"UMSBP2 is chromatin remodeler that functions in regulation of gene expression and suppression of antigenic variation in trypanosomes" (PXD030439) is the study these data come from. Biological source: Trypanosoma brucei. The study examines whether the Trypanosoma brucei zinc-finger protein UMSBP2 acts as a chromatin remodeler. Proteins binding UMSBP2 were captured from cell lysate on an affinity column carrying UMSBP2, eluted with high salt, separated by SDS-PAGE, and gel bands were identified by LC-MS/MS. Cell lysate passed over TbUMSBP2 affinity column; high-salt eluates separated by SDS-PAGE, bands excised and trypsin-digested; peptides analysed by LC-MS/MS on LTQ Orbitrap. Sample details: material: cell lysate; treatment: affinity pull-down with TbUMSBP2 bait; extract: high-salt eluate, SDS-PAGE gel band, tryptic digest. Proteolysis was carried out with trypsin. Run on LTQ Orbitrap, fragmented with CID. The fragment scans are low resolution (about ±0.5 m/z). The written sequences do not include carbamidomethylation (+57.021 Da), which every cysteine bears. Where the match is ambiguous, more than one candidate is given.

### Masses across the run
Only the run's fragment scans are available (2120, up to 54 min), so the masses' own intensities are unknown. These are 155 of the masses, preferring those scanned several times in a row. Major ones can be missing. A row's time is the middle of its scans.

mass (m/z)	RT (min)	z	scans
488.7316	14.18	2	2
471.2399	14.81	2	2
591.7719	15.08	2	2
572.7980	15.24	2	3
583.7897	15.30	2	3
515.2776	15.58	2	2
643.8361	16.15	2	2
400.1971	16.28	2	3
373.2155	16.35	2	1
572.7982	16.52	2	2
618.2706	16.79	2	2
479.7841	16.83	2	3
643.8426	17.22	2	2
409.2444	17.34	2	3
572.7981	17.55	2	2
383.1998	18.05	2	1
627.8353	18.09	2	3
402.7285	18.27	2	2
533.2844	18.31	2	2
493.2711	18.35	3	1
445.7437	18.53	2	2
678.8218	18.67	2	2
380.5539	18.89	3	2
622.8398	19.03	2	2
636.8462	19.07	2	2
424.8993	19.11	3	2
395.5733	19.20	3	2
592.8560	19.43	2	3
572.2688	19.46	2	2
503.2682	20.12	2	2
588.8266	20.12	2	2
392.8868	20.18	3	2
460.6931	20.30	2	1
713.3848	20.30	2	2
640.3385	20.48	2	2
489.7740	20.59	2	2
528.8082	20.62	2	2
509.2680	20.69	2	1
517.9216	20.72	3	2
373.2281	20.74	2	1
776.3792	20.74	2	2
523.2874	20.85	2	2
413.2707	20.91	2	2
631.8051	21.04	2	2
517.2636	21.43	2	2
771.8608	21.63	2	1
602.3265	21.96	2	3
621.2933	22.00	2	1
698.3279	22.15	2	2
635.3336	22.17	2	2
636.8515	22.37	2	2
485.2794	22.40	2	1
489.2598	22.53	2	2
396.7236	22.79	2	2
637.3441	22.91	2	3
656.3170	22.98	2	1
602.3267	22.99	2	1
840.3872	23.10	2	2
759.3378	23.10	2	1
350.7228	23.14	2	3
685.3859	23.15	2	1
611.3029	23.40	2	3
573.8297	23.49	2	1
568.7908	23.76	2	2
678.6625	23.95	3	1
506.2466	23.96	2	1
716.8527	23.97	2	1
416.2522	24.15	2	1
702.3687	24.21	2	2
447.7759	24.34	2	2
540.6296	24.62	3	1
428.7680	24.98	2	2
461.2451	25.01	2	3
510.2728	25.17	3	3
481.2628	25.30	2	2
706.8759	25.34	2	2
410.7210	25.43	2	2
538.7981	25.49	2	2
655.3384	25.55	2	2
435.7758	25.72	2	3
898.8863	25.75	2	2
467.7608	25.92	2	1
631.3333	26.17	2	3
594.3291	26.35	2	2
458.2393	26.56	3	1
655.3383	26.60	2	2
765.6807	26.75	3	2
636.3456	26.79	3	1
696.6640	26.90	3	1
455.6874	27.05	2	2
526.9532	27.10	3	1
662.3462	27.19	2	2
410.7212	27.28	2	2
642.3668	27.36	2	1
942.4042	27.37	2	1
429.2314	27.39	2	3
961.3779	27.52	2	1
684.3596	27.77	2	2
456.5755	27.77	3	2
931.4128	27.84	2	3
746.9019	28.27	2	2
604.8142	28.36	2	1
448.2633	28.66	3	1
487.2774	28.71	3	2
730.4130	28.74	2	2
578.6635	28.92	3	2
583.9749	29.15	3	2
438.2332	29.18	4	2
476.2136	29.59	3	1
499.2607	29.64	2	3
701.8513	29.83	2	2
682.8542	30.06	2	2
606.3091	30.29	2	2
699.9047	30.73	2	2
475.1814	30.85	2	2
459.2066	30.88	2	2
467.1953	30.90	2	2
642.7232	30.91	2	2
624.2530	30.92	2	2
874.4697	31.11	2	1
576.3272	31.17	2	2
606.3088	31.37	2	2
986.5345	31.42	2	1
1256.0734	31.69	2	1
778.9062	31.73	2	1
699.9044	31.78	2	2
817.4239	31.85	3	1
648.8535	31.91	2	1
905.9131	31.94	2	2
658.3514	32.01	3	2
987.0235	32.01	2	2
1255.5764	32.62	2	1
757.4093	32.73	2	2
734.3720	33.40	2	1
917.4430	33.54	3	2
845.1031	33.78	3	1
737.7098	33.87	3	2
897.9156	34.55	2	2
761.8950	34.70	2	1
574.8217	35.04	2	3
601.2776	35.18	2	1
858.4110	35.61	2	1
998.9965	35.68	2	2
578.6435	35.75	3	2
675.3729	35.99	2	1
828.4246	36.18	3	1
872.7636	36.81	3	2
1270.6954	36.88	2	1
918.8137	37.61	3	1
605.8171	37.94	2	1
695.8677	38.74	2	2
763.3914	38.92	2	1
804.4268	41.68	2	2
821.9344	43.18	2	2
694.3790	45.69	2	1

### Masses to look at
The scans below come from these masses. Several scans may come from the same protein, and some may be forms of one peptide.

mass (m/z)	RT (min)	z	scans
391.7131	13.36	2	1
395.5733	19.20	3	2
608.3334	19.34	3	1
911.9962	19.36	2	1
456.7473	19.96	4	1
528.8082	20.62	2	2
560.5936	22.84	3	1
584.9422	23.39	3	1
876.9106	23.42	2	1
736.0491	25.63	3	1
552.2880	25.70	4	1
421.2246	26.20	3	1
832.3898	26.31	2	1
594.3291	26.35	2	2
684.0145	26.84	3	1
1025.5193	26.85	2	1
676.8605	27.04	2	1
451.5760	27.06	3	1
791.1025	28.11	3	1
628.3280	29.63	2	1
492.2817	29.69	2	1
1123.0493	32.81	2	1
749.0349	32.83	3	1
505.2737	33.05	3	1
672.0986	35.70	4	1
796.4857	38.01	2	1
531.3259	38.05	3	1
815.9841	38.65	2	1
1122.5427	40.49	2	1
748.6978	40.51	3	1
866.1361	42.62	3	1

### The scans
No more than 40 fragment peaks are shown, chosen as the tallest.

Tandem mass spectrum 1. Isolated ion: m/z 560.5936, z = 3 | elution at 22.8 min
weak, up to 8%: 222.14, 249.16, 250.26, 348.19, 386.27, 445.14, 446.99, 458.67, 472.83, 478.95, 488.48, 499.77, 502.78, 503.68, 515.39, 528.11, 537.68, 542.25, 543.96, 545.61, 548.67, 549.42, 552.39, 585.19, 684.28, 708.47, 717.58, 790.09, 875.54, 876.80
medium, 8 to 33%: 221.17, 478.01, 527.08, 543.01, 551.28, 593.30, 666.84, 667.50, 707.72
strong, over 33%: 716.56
Candidate sequences:
  TFVM[+15.9949]GVNHNDYNPR (confidence 0.99)
From: Glyceraldehyde-3-phosphate dehydrogenase, glycosomal (P22512) (or a close relative)
Explained peaks:
mz,ion
716.56,y12++
666.84,y11++
478.01,y12+++
593.30,y10++
221.17,a2
707.72,y12-H2O++
527.08,y13+++
549.42,y4
790.09,y13++
515.39,y8++
249.16,b2
386.27,y3
348.19,b3

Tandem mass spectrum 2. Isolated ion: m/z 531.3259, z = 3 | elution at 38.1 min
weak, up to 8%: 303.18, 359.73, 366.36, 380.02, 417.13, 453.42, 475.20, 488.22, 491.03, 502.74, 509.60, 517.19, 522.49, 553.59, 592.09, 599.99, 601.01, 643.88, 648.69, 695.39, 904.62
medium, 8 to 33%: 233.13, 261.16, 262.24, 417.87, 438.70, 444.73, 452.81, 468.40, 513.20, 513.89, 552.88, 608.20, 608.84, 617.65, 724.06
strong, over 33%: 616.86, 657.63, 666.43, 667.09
Candidate sequences:
  FLVQTVPLHLPLSK (confidence 0.90)
From: Uncharacterized protein (Tb11.02.5510, Q384Q4)
Explained peaks:
mz,ion
666.43,y12++
616.86,y11++
657.63,y12-H2O++
233.13,a2
552.88,y10++
261.16,b2
452.81,y8++
904.62,y8
488.22,b4

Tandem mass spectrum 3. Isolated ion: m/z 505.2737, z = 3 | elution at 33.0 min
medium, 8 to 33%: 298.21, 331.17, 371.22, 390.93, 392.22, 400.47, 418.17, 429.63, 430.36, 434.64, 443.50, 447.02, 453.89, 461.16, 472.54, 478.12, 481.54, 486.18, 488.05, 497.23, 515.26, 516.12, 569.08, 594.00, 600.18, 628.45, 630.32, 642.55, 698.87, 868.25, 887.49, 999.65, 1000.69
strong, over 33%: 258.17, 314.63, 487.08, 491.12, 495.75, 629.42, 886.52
Candidate sequences: no peptide assigned

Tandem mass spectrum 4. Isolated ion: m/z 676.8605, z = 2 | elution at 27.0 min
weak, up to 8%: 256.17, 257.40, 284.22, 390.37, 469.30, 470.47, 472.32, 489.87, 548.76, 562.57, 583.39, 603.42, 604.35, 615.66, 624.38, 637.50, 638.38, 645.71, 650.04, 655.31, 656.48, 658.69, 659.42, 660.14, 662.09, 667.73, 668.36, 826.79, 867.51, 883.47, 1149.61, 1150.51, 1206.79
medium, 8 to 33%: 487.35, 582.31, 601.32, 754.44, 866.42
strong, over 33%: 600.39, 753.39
Candidate sequences:
  AQRNPADLPWGK (confidence 0.99)
From: Glyceraldehyde-3-phosphate dehydrogenase, glycosomal (P22512)
Explained peaks:
mz,ion
753.39,b7
600.39,y5
754.44,b7 M+1
866.42,b8
487.35,y4
582.31,y5-H2O
601.32,y5 M+1
867.51,b8 M+1
1149.61,b10
469.30,y4-H2O
390.37,y3
638.38,b6
1150.51,b10 M+1
883.47,y8

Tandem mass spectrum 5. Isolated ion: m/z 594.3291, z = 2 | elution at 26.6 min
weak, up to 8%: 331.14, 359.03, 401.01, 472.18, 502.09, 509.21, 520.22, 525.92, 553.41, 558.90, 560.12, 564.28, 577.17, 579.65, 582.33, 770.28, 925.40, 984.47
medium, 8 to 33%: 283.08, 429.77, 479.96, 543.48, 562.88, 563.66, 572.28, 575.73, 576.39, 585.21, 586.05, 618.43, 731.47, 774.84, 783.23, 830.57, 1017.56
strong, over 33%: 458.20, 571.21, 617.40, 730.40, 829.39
Candidate sequences:
  AVGMVIPSTQGK (confidence 0.99)
From: Glyceraldehyde-3-phosphate dehydrogenase, glycosomal (P22512)
Explained peaks:
mz,ion
571.21,b6
617.40,y6
730.40,y7
829.39,y8
458.20,b5
1017.56,y10
731.47,y7 M+1
585.21,precursor-H2O++
618.43,y6 M+1
572.28,b6 M+1
830.57,y8 M+1
359.03,b4
331.14,a4
558.90,y11++
502.09,y5-H2O
553.41,b6-H2O
509.21,y10++
520.22,y5
984.47,b10

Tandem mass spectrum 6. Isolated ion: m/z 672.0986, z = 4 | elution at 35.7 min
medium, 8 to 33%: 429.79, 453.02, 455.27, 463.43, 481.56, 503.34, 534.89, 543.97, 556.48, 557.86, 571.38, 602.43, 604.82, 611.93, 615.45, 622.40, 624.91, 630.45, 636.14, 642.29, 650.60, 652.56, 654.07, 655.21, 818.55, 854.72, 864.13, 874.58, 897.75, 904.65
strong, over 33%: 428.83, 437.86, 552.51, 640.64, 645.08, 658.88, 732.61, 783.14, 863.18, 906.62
Candidate sequences:
  EHHVVSNASCTTNCLAPLVHVLVK (confidence 0.90)
From: a variant or close relative of Glyceraldehyde-3-phosphate dehydrogenase, glycosomal (P22512)
Explained peaks:
mz,ion
906.62,y16++
863.18,y15++
783.14,y14++
437.86,b8++
732.61,y13++
481.56,b9++
874.58,b8
453.02,y8++
624.91,y11++
503.34,b4
904.65,y8
602.43,b5
611.93,b11++

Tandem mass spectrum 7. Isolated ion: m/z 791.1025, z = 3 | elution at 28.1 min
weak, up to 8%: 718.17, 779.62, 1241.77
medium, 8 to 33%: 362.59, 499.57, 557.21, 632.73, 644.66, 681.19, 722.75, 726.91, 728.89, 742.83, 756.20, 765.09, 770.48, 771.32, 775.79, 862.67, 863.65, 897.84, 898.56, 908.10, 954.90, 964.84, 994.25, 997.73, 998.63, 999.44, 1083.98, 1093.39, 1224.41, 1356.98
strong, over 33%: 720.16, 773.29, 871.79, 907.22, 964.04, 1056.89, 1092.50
Candidate sequences: unknown

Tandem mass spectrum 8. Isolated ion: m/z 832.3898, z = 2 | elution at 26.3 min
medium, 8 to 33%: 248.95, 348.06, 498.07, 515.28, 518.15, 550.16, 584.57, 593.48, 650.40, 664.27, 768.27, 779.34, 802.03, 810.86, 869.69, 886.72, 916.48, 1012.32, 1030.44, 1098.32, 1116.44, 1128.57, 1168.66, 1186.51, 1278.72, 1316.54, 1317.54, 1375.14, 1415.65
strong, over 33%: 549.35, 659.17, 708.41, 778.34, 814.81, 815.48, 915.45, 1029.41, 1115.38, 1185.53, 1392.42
Compared with scan 1, this peptide measures about 15.99 Da lighter. Recurring here: scan 1's b2, b3, y4, y8++ and y10++. Moved by the same mass, divided by the ion's charge: that scan's y11++ to 659.17, y12++ to 708.41.
Candidate sequences:
  TFVMGVNHNDYNPR (confidence 0.99)
From: Glyceraldehyde-3-phosphate dehydrogenase, glycosomal (P22512) (or a close relative)
Explained peaks:
mz,ion
549.35,y4
708.41,y12++
1029.41,y8
659.17,y11++
915.45,y7
1115.38,b10
778.34,y6
1392.42,b12
1185.53,y10
1012.32,y8-NH3
1316.54,y11
1030.44,y8 M+1
1128.57,y9
1116.44,b10 M+1
1278.72,b11
1186.51,y10 M+1
1098.32,b10-NH3
593.48,y10++
348.06,b3
664.27,y5
779.34,y6 M+1
916.48,y7 M+1
518.15,b5-H2O
515.28,y8++
550.16,y4 M+1
1317.54,y11 M+1
248.95,b2
1415.65,y12

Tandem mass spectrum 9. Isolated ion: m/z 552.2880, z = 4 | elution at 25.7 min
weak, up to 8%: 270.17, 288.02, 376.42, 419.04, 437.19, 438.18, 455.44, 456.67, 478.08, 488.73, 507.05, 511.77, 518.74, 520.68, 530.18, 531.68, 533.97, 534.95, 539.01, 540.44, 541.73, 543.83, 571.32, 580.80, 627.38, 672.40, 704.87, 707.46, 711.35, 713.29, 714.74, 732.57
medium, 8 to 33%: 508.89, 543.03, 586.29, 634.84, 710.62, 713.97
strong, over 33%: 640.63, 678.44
Candidate sequences:
  SSIYDSKATLQNNLPNERR (confidence 0.95)
From: Glyceraldehyde-3-phosphate dehydrogenase, glycosomal (P22512)
Explained peaks:
mz,ion
640.63,y16+++
586.29,y15+++
713.29,y12++
533.97,b10++
627.38,y10++
270.17,b3-H2O

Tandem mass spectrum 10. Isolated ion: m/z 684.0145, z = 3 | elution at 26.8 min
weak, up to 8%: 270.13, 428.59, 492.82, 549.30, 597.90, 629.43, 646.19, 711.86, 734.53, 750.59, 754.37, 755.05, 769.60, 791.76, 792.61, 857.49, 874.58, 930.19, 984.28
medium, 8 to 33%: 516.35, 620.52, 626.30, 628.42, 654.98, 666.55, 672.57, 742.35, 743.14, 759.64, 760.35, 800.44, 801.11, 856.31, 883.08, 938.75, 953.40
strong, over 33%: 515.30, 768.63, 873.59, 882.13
Candidate sequences:
  SSIYDSKATLQNNLPNER (confidence 0.99)
From: Glyceraldehyde-3-phosphate dehydrogenase, glycosomal (P22512)
Explained peaks:
mz,ion
882.13,y15++
515.30,y4
768.63,b14++
938.75,y16++ or b17++
800.44,y14++
759.64,b14-H2O++
626.30,y16+++ or y11-H2O++
516.35,y4 M+1
628.42,y5
743.14,y13++
742.35,y6
654.98,b12++
856.31,y7
953.40,b9
549.30,y9++
270.13,b3-H2O
492.82,y8++
857.49,y7 M+1
629.43,y5 M+1
711.86,b13++
597.90,b11++
428.59,y7++
984.28,y8

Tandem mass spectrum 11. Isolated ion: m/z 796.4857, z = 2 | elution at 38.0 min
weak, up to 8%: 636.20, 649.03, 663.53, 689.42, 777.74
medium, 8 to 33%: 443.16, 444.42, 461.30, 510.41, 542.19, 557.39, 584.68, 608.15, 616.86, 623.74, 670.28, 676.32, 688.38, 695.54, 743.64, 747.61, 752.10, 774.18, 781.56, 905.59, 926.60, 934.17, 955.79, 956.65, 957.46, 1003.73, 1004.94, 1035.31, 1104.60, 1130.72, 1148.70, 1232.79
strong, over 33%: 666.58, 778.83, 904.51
The same neutral mass as scan 2, at another charge and at about the same time. Shared peaks include that scan's y8, y11++ and y12++.
Candidate sequences:
  FLVQTVPLHLPLSK (confidence 0.99)
From: Uncharacterized protein (Tb11.02.5510, Q384Q4)
Explained peaks:
mz,ion
904.51,y8
666.58,y12++
670.28,b6-H2O
905.59,y8 M+1
444.42,y4
1104.60,y10
1003.73,y9
1148.70,b10
616.86,y11++
1232.79,y11
1130.72,b10-H2O
557.39,y5
688.38,b6

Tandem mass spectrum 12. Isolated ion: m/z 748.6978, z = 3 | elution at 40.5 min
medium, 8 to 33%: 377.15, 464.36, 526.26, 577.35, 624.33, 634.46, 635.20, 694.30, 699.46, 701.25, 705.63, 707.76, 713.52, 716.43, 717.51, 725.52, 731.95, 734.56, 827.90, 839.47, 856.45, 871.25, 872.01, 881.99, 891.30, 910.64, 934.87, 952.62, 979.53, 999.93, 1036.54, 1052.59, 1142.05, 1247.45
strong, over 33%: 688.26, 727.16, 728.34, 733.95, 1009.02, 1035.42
Candidate sequences:
  NILGYTDEELVSADFISDSR (confidence 0.99)
From: Glyceraldehyde-3-phosphate dehydrogenase, glycosomal (P22512)
Explained peaks:
mz,ion
1009.02,y18++
1035.42,b9 or b19++
891.30,b16++
464.36,y4
377.15,y3
624.33,b11++
952.62,y17++
934.87,b17++
839.47,y7
577.35,y5
634.46,a6
910.64,y8
734.56,y13++
979.53,y9-H2O
881.99,b16-H2O++
725.52,y13-H2O++

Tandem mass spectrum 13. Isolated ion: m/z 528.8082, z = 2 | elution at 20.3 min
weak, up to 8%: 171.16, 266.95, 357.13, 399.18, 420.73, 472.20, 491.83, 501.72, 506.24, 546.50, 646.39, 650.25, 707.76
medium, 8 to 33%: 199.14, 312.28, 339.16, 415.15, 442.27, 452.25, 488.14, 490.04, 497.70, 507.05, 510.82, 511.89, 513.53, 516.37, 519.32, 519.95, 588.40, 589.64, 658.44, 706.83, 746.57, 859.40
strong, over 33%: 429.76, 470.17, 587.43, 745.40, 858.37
Candidate sequences:
  VVISAPASGGAK (confidence 0.90)
From: Glyceraldehyde-3-phosphate dehydrogenase, glycosomal (P22512)
Explained peaks:
mz,ion
858.37,y10
587.43,y7
745.40,y9
429.76,y10++
470.17,b5
658.44,y8
199.14,b2
452.25,b5-H2O
859.40,y10 M+1
519.95,precursor-H2O++
490.04,y6
588.40,y7 M+1
312.28,b3
746.57,y9 M+1
442.27,a5
420.73,y10-H2O++
171.16,a2
472.20,y6-H2O
399.18,b4

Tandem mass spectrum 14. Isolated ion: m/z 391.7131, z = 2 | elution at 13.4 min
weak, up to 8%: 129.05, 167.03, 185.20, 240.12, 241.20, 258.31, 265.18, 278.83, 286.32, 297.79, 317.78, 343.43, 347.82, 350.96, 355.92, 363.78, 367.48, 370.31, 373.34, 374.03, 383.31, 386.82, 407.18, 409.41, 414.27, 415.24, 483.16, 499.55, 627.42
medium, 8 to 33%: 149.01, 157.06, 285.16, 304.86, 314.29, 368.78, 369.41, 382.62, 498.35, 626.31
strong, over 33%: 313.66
Candidate sequences:
  GVQEPPR (confidence 0.90)
From: Nucleolar RNA-binding protein, putative (Tb08.12O16.300, Q57YF7)
Explained peaks:
mz,ion
313.66,y5++
304.86,y5-H2O++
369.41,y3
498.35,y4
626.31,y5
382.62,precursor-H2O++
157.06,b2
285.16,b3
414.27,b4
627.42,y5 M+1
129.05,a2
499.55,y4 M+1
370.31,y3 M+1
415.24,b4 M+1

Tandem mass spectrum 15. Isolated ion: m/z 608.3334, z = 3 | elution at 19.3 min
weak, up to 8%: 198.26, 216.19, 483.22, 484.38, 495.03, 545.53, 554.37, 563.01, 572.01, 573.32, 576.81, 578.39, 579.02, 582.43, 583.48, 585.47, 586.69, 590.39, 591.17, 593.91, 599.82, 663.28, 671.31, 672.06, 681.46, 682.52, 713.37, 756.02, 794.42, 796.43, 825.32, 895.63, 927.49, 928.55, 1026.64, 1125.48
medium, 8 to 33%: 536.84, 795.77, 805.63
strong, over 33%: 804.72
Candidate sequences:
  SKPSVAKDDTLVVNGHR (confidence 0.99)
From: Glyceraldehyde-3-phosphate dehydrogenase, glycosomal (P22512)
Explained peaks:
mz,ion
804.72,y15++
536.84,y15+++
795.77,y15-H2O++
582.43,y5
216.19,b2
483.22,y4
825.32,b16++
572.01,b11++
583.48,y5 M+1
756.02,y14++

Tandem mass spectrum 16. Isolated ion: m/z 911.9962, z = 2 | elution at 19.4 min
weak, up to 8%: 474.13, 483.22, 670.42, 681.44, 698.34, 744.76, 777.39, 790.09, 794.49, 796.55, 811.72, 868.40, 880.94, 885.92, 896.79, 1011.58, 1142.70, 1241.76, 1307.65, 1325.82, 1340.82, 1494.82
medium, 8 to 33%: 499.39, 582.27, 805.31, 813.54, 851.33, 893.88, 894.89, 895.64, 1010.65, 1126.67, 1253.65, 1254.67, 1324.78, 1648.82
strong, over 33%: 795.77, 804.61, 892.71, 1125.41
Same neutral mass as scan 15, at another charge and at about the same time. The peaks in common include that scan's y4, y5 and y15++.
Candidate sequences:
  SKPSVAKDDTLVVNGHR (confidence 0.99)
From: Glyceraldehyde-3-phosphate dehydrogenase, glycosomal (P22512)
Explained peaks:
mz,ion
804.61,y15++
795.77,y15-H2O++
1125.41,y10
895.64,y8
1010.65,y9
1253.65,y11
1324.78,y12
582.27,y5
1254.67,y11 M+1
499.39,b5
1648.82,b16
813.54,b8
1142.70,b11
896.79,y8 M+1
1340.82,b13
868.40,y16++
1307.65,y12-NH3
794.49,y7
1241.76,b12
1325.82,y12 M+1
1494.82,b15-NH3
670.42,a7
483.22,y4

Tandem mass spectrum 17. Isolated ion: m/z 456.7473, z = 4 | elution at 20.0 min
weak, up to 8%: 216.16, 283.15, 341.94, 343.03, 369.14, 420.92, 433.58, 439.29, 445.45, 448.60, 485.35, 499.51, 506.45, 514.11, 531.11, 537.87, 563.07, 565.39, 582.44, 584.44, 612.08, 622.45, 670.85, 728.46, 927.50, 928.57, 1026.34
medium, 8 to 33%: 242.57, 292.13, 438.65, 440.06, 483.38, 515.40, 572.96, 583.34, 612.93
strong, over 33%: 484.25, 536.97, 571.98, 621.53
Compared with scan 15, this peptide measures about 0.98 Da heavier. Recurring here: that scan's b2, b11++ and y15+++.
Candidate sequences:
  SKPSVAKDDTLVVN[+0.9840]GHR (confidence 0.98)
From: Glyceraldehyde-3-phosphate dehydrogenase, glycosomal (P22512)
Explained peaks:
mz,ion
621.53,b12++
571.98,b11++
484.25,y4
536.97,y15+++
583.34,y5
292.13,y5++
440.06,y8-H2O++
242.57,y4++
515.40,b10++
216.16,b2
485.35,y4 M+1
670.85,b13++
369.14,y3
584.44,y5 M+1
565.39,y5-H2O
728.46,b14++
341.94,y6++

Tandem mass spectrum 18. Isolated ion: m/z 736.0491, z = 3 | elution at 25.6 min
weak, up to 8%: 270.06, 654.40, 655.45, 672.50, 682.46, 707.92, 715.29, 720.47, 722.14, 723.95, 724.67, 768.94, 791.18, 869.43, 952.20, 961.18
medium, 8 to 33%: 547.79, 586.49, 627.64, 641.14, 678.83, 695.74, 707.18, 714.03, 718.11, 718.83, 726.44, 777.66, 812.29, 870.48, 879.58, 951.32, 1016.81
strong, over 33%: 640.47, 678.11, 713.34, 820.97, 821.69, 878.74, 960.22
The same neutral mass as scan 9, at another charge and at about the same time. Recurring here: scan 9's y10++, y12++ and y16+++.
Candidate sequences:
  SSIYDSKATLQNNLPNERR (confidence 0.99)
From: Glyceraldehyde-3-phosphate dehydrogenase, glycosomal (P22512)
Explained peaks:
mz,ion
960.22,y16++
878.74,y15++
820.97,y14++
713.34,y12++
640.47,y16+++
1016.81,y17++ or b18++
777.66,y13++
627.64,y10++
547.79,y14+++
707.18,y18+++
654.40,y5-NH3
869.43,y15-H2O++
270.06,b3-H2O

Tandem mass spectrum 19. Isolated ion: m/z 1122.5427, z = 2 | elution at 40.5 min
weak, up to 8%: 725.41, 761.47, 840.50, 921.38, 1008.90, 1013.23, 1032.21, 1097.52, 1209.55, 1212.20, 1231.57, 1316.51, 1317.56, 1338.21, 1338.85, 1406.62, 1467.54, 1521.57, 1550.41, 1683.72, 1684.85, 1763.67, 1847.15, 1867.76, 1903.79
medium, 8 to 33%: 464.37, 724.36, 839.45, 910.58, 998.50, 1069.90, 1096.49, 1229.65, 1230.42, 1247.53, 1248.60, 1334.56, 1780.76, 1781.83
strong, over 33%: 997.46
The same neutral mass as scan 12, in a different charge state and at about the same time. Recurring here: scan 12's y4, y7, y8 and y18++.
Candidate sequences:
  NILGYTDEELVSADFISDSR (confidence 0.99)
From: Glyceraldehyde-3-phosphate dehydrogenase, glycosomal (P22512)
Explained peaks:
mz,ion
997.46,y9
1247.53,b11
839.45,y7
1096.49,y10
910.58,y8
1248.60,b11 M+1
998.50,y9 M+1
1780.76,b16
1229.65,b11-H2O
724.36,y6
464.37,y4
1334.56,b12
1781.83,b16 M+1
1209.55,y11
1317.56,b12-NH3
1097.52,y10 M+1
1684.85,y15 M+1
1338.85,y12
1867.76,b17
1683.72,y15
1316.51,b12-H2O
1467.54,y13
1008.90,y18++
1763.67,b16-NH3
840.50,y7 M+1
725.41,y6 M+1
1903.79,y17

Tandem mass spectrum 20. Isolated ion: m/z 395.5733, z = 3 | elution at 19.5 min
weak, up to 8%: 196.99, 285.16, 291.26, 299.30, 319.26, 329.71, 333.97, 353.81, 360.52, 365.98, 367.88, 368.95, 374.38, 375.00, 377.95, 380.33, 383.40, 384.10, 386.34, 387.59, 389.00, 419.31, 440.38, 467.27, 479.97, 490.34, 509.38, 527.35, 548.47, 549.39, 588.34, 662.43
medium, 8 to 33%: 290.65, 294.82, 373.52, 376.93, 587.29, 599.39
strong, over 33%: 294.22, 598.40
Compared with scan 13, this peptide measures about 128.10 Da heavier. Recurring here: that scan's y6 and y7. Moved by the same mass: that scan's b4 to 527.35 (b5 here), b5 to 598.40 (b6 here).
Candidate sequences:
  KVVISAPASGGAK (confidence 0.90)
From: Glyceraldehyde-3-phosphate dehydrogenase, glycosomal (P22512)
Explained peaks:
mz,ion
294.22,y7++
598.40,b6
587.29,y7
373.52,y9++
290.65,b6-H2O++
599.39,b6 M+1
329.71,y8++
509.38,b5-H2O
527.35,b5
419.31,y5
490.34,y6
588.34,y7 M+1

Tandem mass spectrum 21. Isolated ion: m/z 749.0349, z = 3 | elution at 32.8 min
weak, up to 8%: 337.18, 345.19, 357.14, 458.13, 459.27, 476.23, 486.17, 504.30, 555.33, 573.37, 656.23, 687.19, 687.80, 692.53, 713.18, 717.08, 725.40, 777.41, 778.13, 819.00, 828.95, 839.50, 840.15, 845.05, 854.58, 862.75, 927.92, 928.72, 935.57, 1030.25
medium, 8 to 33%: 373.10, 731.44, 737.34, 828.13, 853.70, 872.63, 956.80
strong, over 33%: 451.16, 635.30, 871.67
Candidate sequences:
  EGFGISTGLM[+15.9949]TTVHSYTATQK (confidence 0.90)
From: Glyceraldehyde-3-phosphate dehydrogenase, glycosomal (P22512)
Explained peaks:
mz,ion
871.67,y16++
828.13,y15++
956.80,y18++
731.44,b8-H2O
373.10,b4-H2O
486.17,b5-H2O
777.41,y14++
927.92,y17++
687.19,y19+++

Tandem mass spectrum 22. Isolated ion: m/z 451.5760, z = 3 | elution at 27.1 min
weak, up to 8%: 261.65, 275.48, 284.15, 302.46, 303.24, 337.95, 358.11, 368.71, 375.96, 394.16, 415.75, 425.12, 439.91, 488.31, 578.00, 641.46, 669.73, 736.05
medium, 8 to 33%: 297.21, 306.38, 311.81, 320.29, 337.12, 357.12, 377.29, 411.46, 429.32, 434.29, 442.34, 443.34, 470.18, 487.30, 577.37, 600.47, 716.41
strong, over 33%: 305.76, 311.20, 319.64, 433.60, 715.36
Candidate sequences:
  AQRNPADLPWGK (confidence 0.99)
From: Glyceraldehyde-3-phosphate dehydrogenase, glycosomal (P22512)
Explained peaks:
mz,ion
715.36,y6
319.64,b6++
433.60,b8++
487.30,y4
442.34,y8++ or a4
377.29,b7++
716.41,y6 M+1
470.18,b4
577.37,y10++
600.47,y5
488.31,y4 M+1
284.15,b5++
641.46,y11++

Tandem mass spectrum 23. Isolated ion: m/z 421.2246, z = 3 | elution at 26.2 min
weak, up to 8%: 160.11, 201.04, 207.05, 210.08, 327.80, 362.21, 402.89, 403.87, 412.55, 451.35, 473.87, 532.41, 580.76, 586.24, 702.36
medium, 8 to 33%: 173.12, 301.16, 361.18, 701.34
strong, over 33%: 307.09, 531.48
Candidate sequences:
  TVDGVSVKDWR (confidence 0.90)
From: Glyceraldehyde-3-phosphate dehydrogenase, glycosomal (P22512)
Explained peaks:
mz,ion
531.48,y9++
361.18,y2
173.12,a2
201.04,b2
473.87,y8++
362.21,y2 M+1
451.35,b9++
580.76,y10++

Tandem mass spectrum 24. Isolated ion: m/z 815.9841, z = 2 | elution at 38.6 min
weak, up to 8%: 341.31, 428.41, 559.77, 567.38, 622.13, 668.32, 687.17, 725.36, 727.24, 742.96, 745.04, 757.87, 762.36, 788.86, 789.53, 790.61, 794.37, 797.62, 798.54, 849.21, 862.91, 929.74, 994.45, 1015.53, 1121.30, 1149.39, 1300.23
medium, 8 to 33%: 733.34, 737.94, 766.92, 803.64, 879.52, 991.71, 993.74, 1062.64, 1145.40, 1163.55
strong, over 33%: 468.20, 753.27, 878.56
Candidate sequences:
  GVPDISALPLTVPPVR (confidence 0.99)
From: Peroxin-7 (Tb03.28C22.1010, Q57W97)
Explained peaks:
mz,ion
878.56,y8
753.27,b8
468.20,y4
1163.55,b12
737.94,y14++
991.71,y9
879.52,y8 M+1
1145.40,b12-H2O
1062.64,y10
622.13,b7-H2O
668.32,y6
725.36,a8
567.38,y5

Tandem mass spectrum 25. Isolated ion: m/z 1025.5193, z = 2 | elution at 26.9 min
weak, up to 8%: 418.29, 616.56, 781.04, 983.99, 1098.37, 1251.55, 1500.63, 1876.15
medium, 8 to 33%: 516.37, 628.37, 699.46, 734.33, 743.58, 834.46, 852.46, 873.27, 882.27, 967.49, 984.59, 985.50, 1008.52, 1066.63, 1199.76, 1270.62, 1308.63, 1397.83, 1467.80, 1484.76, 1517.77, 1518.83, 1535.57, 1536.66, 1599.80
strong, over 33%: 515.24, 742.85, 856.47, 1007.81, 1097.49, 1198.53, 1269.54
Same neutral mass as scan 10, at another charge and at about the same time. The peaks in common include scan 10's y4, y5, y7, y8, y13++ and y15++.
Candidate sequences:
  SSIYDSKATLQNNLPNER (confidence 0.99)
From: Glyceraldehyde-3-phosphate dehydrogenase, glycosomal (P22512)
Explained peaks:
mz,ion
1198.53,y10
1269.54,y11
515.24,y4
742.85,y13++
856.47,y7
1097.49,y9
984.59,y8
1535.57,b14
852.46,b8
1484.76,y13
882.27,y15++
628.37,y5
967.49,y8-NH3
834.46,b8-H2O
1397.83,y12
1270.62,y11 M+1
1536.66,b14 M+1
1599.80,y14
699.46,y12++
1308.63,b12
1467.80,y13-NH3
1518.83,b14-NH3
1066.63,b10
985.50,y8 M+1
1517.77,b14-H2O
516.37,y4 M+1
1251.55,y11-H2O
1098.37,y9 M+1
418.29,y3

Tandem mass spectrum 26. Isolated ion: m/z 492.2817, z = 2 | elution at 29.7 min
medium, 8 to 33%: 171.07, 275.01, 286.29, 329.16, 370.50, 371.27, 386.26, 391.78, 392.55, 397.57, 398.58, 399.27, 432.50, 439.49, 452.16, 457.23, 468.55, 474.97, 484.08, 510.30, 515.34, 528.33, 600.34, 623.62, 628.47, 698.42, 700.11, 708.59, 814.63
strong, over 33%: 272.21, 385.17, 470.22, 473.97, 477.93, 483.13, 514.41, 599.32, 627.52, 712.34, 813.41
Candidate sequences:
  AVDALELPR (confidence 0.99)
From: Uncharacterized protein (Tb11.02.5510, Q384Q4)
Explained peaks:
mz,ion
385.17,y3
514.41,y4
813.41,y7
470.22,b5
712.34,b7
483.13,precursor-H2O++
599.32,b6
272.21,y2
627.52,y5
628.47,y5 M+1
286.29,b3
600.34,b6 M+1
515.34,y4 M+1
386.26,y3 M+1
171.07,b2
452.16,b5-H2O
698.42,y6

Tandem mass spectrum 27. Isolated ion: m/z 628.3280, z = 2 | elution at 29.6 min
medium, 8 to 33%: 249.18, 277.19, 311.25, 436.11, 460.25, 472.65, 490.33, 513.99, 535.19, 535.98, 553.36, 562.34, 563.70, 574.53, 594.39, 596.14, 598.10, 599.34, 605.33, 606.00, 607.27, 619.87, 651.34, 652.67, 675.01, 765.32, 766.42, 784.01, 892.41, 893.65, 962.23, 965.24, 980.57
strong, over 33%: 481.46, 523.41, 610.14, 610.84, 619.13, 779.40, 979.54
Candidate sequences:
  LYSLQQSFNR (confidence 0.99)
From: Peroxin-7 (Tb03.28C22.1010, Q57W97)
Explained peaks:
mz,ion
979.54,y8
779.40,y6
619.13,precursor-H2O++
523.41,y4
481.46,y8-H2O++
651.34,y5
980.57,y8 M+1
490.33,y8++
605.33,b5
249.18,a2
277.19,b2
892.41,y7
436.11,y3

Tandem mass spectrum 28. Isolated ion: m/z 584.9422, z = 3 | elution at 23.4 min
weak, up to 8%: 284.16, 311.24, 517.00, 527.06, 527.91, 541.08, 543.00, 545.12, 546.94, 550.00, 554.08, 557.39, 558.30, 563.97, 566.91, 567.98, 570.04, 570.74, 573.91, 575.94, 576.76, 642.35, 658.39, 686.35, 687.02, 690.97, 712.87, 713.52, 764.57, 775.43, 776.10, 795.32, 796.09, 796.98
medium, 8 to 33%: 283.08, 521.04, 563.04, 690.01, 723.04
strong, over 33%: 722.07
Candidate sequences:
  YFAYQM[+15.9949]KYDSVHGK (confidence 0.99)
From: Glyceraldehyde-3-phosphate dehydrogenase, glycosomal (P22512)
Explained peaks:
mz,ion
722.07,y12++
283.08,a2
686.35,y11++
311.24,b2

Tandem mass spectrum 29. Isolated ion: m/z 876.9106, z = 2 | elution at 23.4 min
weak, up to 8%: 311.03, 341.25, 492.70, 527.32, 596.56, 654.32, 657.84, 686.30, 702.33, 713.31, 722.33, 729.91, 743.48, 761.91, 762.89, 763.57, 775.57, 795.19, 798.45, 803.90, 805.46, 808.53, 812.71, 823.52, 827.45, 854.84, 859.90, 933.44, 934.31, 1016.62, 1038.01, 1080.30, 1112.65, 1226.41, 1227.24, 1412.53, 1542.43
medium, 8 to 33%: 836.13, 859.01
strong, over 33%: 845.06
Candidate sequences:
  YFAYQM[+15.9949]KYDSVHGK (confidence 0.99)
From: Glyceraldehyde-3-phosphate dehydrogenase, glycosomal (P22512)
Explained peaks:
mz,ion
1226.41,b9
686.30,y11++
933.44,y8
341.25,y3
805.46,y7
1227.24,b9 M+1
934.31,y8 M+1
1412.53,b11
311.03,b2

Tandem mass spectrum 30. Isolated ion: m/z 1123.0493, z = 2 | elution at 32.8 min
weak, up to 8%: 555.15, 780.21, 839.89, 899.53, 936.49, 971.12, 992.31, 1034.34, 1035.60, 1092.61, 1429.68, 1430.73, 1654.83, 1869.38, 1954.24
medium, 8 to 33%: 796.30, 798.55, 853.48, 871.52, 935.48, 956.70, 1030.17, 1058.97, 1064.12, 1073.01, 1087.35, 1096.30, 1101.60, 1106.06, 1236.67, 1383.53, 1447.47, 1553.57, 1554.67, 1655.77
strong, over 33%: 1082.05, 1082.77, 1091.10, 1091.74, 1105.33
Candidate sequences:
  EGFGISTGLM[+15.9949]TTVHSYTATQK (confidence 0.99)
From: Glyceraldehyde-3-phosphate dehydrogenase, glycosomal (P22512)
Explained peaks:
mz,ion
935.48,y8
871.52,y16++
798.55,y7
1383.53,y12
956.70,y18++
1554.67,y14 M+1
1058.97,y20++
1447.47,b14
1553.57,y14
1030.17,y19++
1236.67,y11
936.49,y8 M+1
1034.34,y9
1429.68,b14-H2O
992.31,b10-NH3
780.21,y7-H2O
1430.73,b14-H2O M+1
1654.83,y15

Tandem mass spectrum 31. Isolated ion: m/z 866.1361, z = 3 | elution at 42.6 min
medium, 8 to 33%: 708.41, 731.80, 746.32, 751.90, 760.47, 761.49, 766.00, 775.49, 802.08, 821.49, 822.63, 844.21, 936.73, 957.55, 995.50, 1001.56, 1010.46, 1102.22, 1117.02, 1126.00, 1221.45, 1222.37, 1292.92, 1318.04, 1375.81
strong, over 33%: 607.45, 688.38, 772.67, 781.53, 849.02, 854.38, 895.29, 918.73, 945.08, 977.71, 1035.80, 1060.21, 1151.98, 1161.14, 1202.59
Candidate sequences:
  LTGM[+15.9949]AFRVPTADVSVVDLTFIATR (confidence 0.90)
From: Glyceraldehyde-3-phosphate dehydrogenase, glycosomal (P22512)
Explained peaks:
mz,ion
781.53,b15++
1035.80,y9
1161.14,b22++
688.38,b13++
607.45,y5
772.67,b15-H2O++
945.08,b18++
1375.81,b13
1126.00,b21++
708.41,y6
731.80,b14++
936.73,y8
821.49,y7
995.50,b19++
844.21,y16-H2O++
775.49,b7-H2O

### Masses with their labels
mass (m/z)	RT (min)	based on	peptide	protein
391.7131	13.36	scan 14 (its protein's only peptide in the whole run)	GVQEPPR	Tb08.12O16.300 (rests on one peptide)
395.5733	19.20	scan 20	KVVISAPASGGAK	Glyceraldehyde-3-phosphate dehydrogenase, glycosomal (P22512)
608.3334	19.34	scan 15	SKPSVAKDDTLVVNGHR	Glyceraldehyde-3-phosphate dehydrogenase, glycosomal (P22512)
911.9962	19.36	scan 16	SKPSVAKDDTLVVNGHR	Glyceraldehyde-3-phosphate dehydrogenase, glycosomal (P22512)
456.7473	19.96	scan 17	SKPSVAKDDTLVVN[+0.9840]GHR	Glyceraldehyde-3-phosphate dehydrogenase, glycosomal (P22512)
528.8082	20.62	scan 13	VVISAPASGGAK	Glyceraldehyde-3-phosphate dehydrogenase, glycosomal (P22512)
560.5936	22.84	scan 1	TFVM[+15.9949]GVNHNDYNPR	Glyceraldehyde-3-phosphate dehydrogenase, glycosomal (P22512) (or a close relative)
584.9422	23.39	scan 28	YFAYQM[+15.9949]KYDSVHGK	Glyceraldehyde-3-phosphate dehydrogenase, glycosomal (P22512)
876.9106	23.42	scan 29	YFAYQM[+15.9949]KYDSVHGK	Glyceraldehyde-3-phosphate dehydrogenase, glycosomal (P22512)
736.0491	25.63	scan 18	SSIYDSKATLQNNLPNERR	Glyceraldehyde-3-phosphate dehydrogenase, glycosomal (P22512)
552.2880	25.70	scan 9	SSIYDSKATLQNNLPNERR	Glyceraldehyde-3-phosphate dehydrogenase, glycosomal (P22512)
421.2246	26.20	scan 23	TVDGVSVKDWR	Glyceraldehyde-3-phosphate dehydrogenase, glycosomal (P22512)
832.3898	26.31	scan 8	TFVMGVNHNDYNPR	Glyceraldehyde-3-phosphate dehydrogenase, glycosomal (P22512) (or a close relative)
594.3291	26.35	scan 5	AVGMVIPSTQGK	Glyceraldehyde-3-phosphate dehydrogenase, glycosomal (P22512)
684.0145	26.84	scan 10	SSIYDSKATLQNNLPNER	Glyceraldehyde-3-phosphate dehydrogenase, glycosomal (P22512)
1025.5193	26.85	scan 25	SSIYDSKATLQNNLPNER	Glyceraldehyde-3-phosphate dehydrogenase, glycosomal (P22512)
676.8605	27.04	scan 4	AQRNPADLPWGK	Glyceraldehyde-3-phosphate dehydrogenase, glycosomal (P22512)
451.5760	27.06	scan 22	AQRNPADLPWGK	Glyceraldehyde-3-phosphate dehydrogenase, glycosomal (P22512)
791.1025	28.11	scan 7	unknown	-
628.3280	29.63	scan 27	LYSLQQSFNR	Peroxin-7 (Q57W97)
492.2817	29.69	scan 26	AVDALELPR	Uncharacterized protein (Q384Q4)
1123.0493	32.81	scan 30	EGFGISTGLM[+15.9949]TTVHSYTATQK	Glyceraldehyde-3-phosphate dehydrogenase, glycosomal (P22512)
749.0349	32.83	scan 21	EGFGISTGLM[+15.9949]TTVHSYTATQK	Glyceraldehyde-3-phosphate dehydrogenase, glycosomal (P22512)
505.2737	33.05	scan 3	unknown	-
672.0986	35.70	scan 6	EHHVVSNASCTTNCLAPLVHVLVK	a variant or close relative of Glyceraldehyde-3-phosphate dehydrogenase, glycosomal (P22512)
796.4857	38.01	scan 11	FLVQTVPLHLPLSK	Uncharacterized protein (Q384Q4)
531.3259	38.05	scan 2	FLVQTVPLHLPLSK	Uncharacterized protein (Q384Q4)
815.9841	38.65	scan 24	GVPDISALPLTVPPVR	Peroxin-7 (Q57W97)
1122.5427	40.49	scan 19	NILGYTDEELVSADFISDSR	Glyceraldehyde-3-phosphate dehydrogenase, glycosomal (P22512)
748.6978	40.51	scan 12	NILGYTDEELVSADFISDSR	Glyceraldehyde-3-phosphate dehydrogenase, glycosomal (P22512)
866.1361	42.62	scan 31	LTGM[+15.9949]AFRVPTADVSVVDLTFIATR	Glyceraldehyde-3-phosphate dehydrogenase, glycosomal (P22512)

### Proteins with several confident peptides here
- Scans 1, 4, 5, 6, 8, 9, 10, 12, 13, 15, 16, 17, 18, 19, 20, 21, 22, 23, 25, 28, 29, 30 and 31: 14 peptides of Glyceraldehyde-3-phosphate dehydrogenase, glycosomal (P22512) or of its close relatives.
- Scans 2, 11 and 26: 2 peptides of Uncharacterized protein (Tb11.02.5510, Q384Q4). These scans cover residues 127-149 of its 364 residues.
- Scans 24 and 27: 2 peptides of Peroxin-7 (Tb03.28C22.1010, Q57W97). These scans cover residues 91-100 and 346-361 of its 361 residues.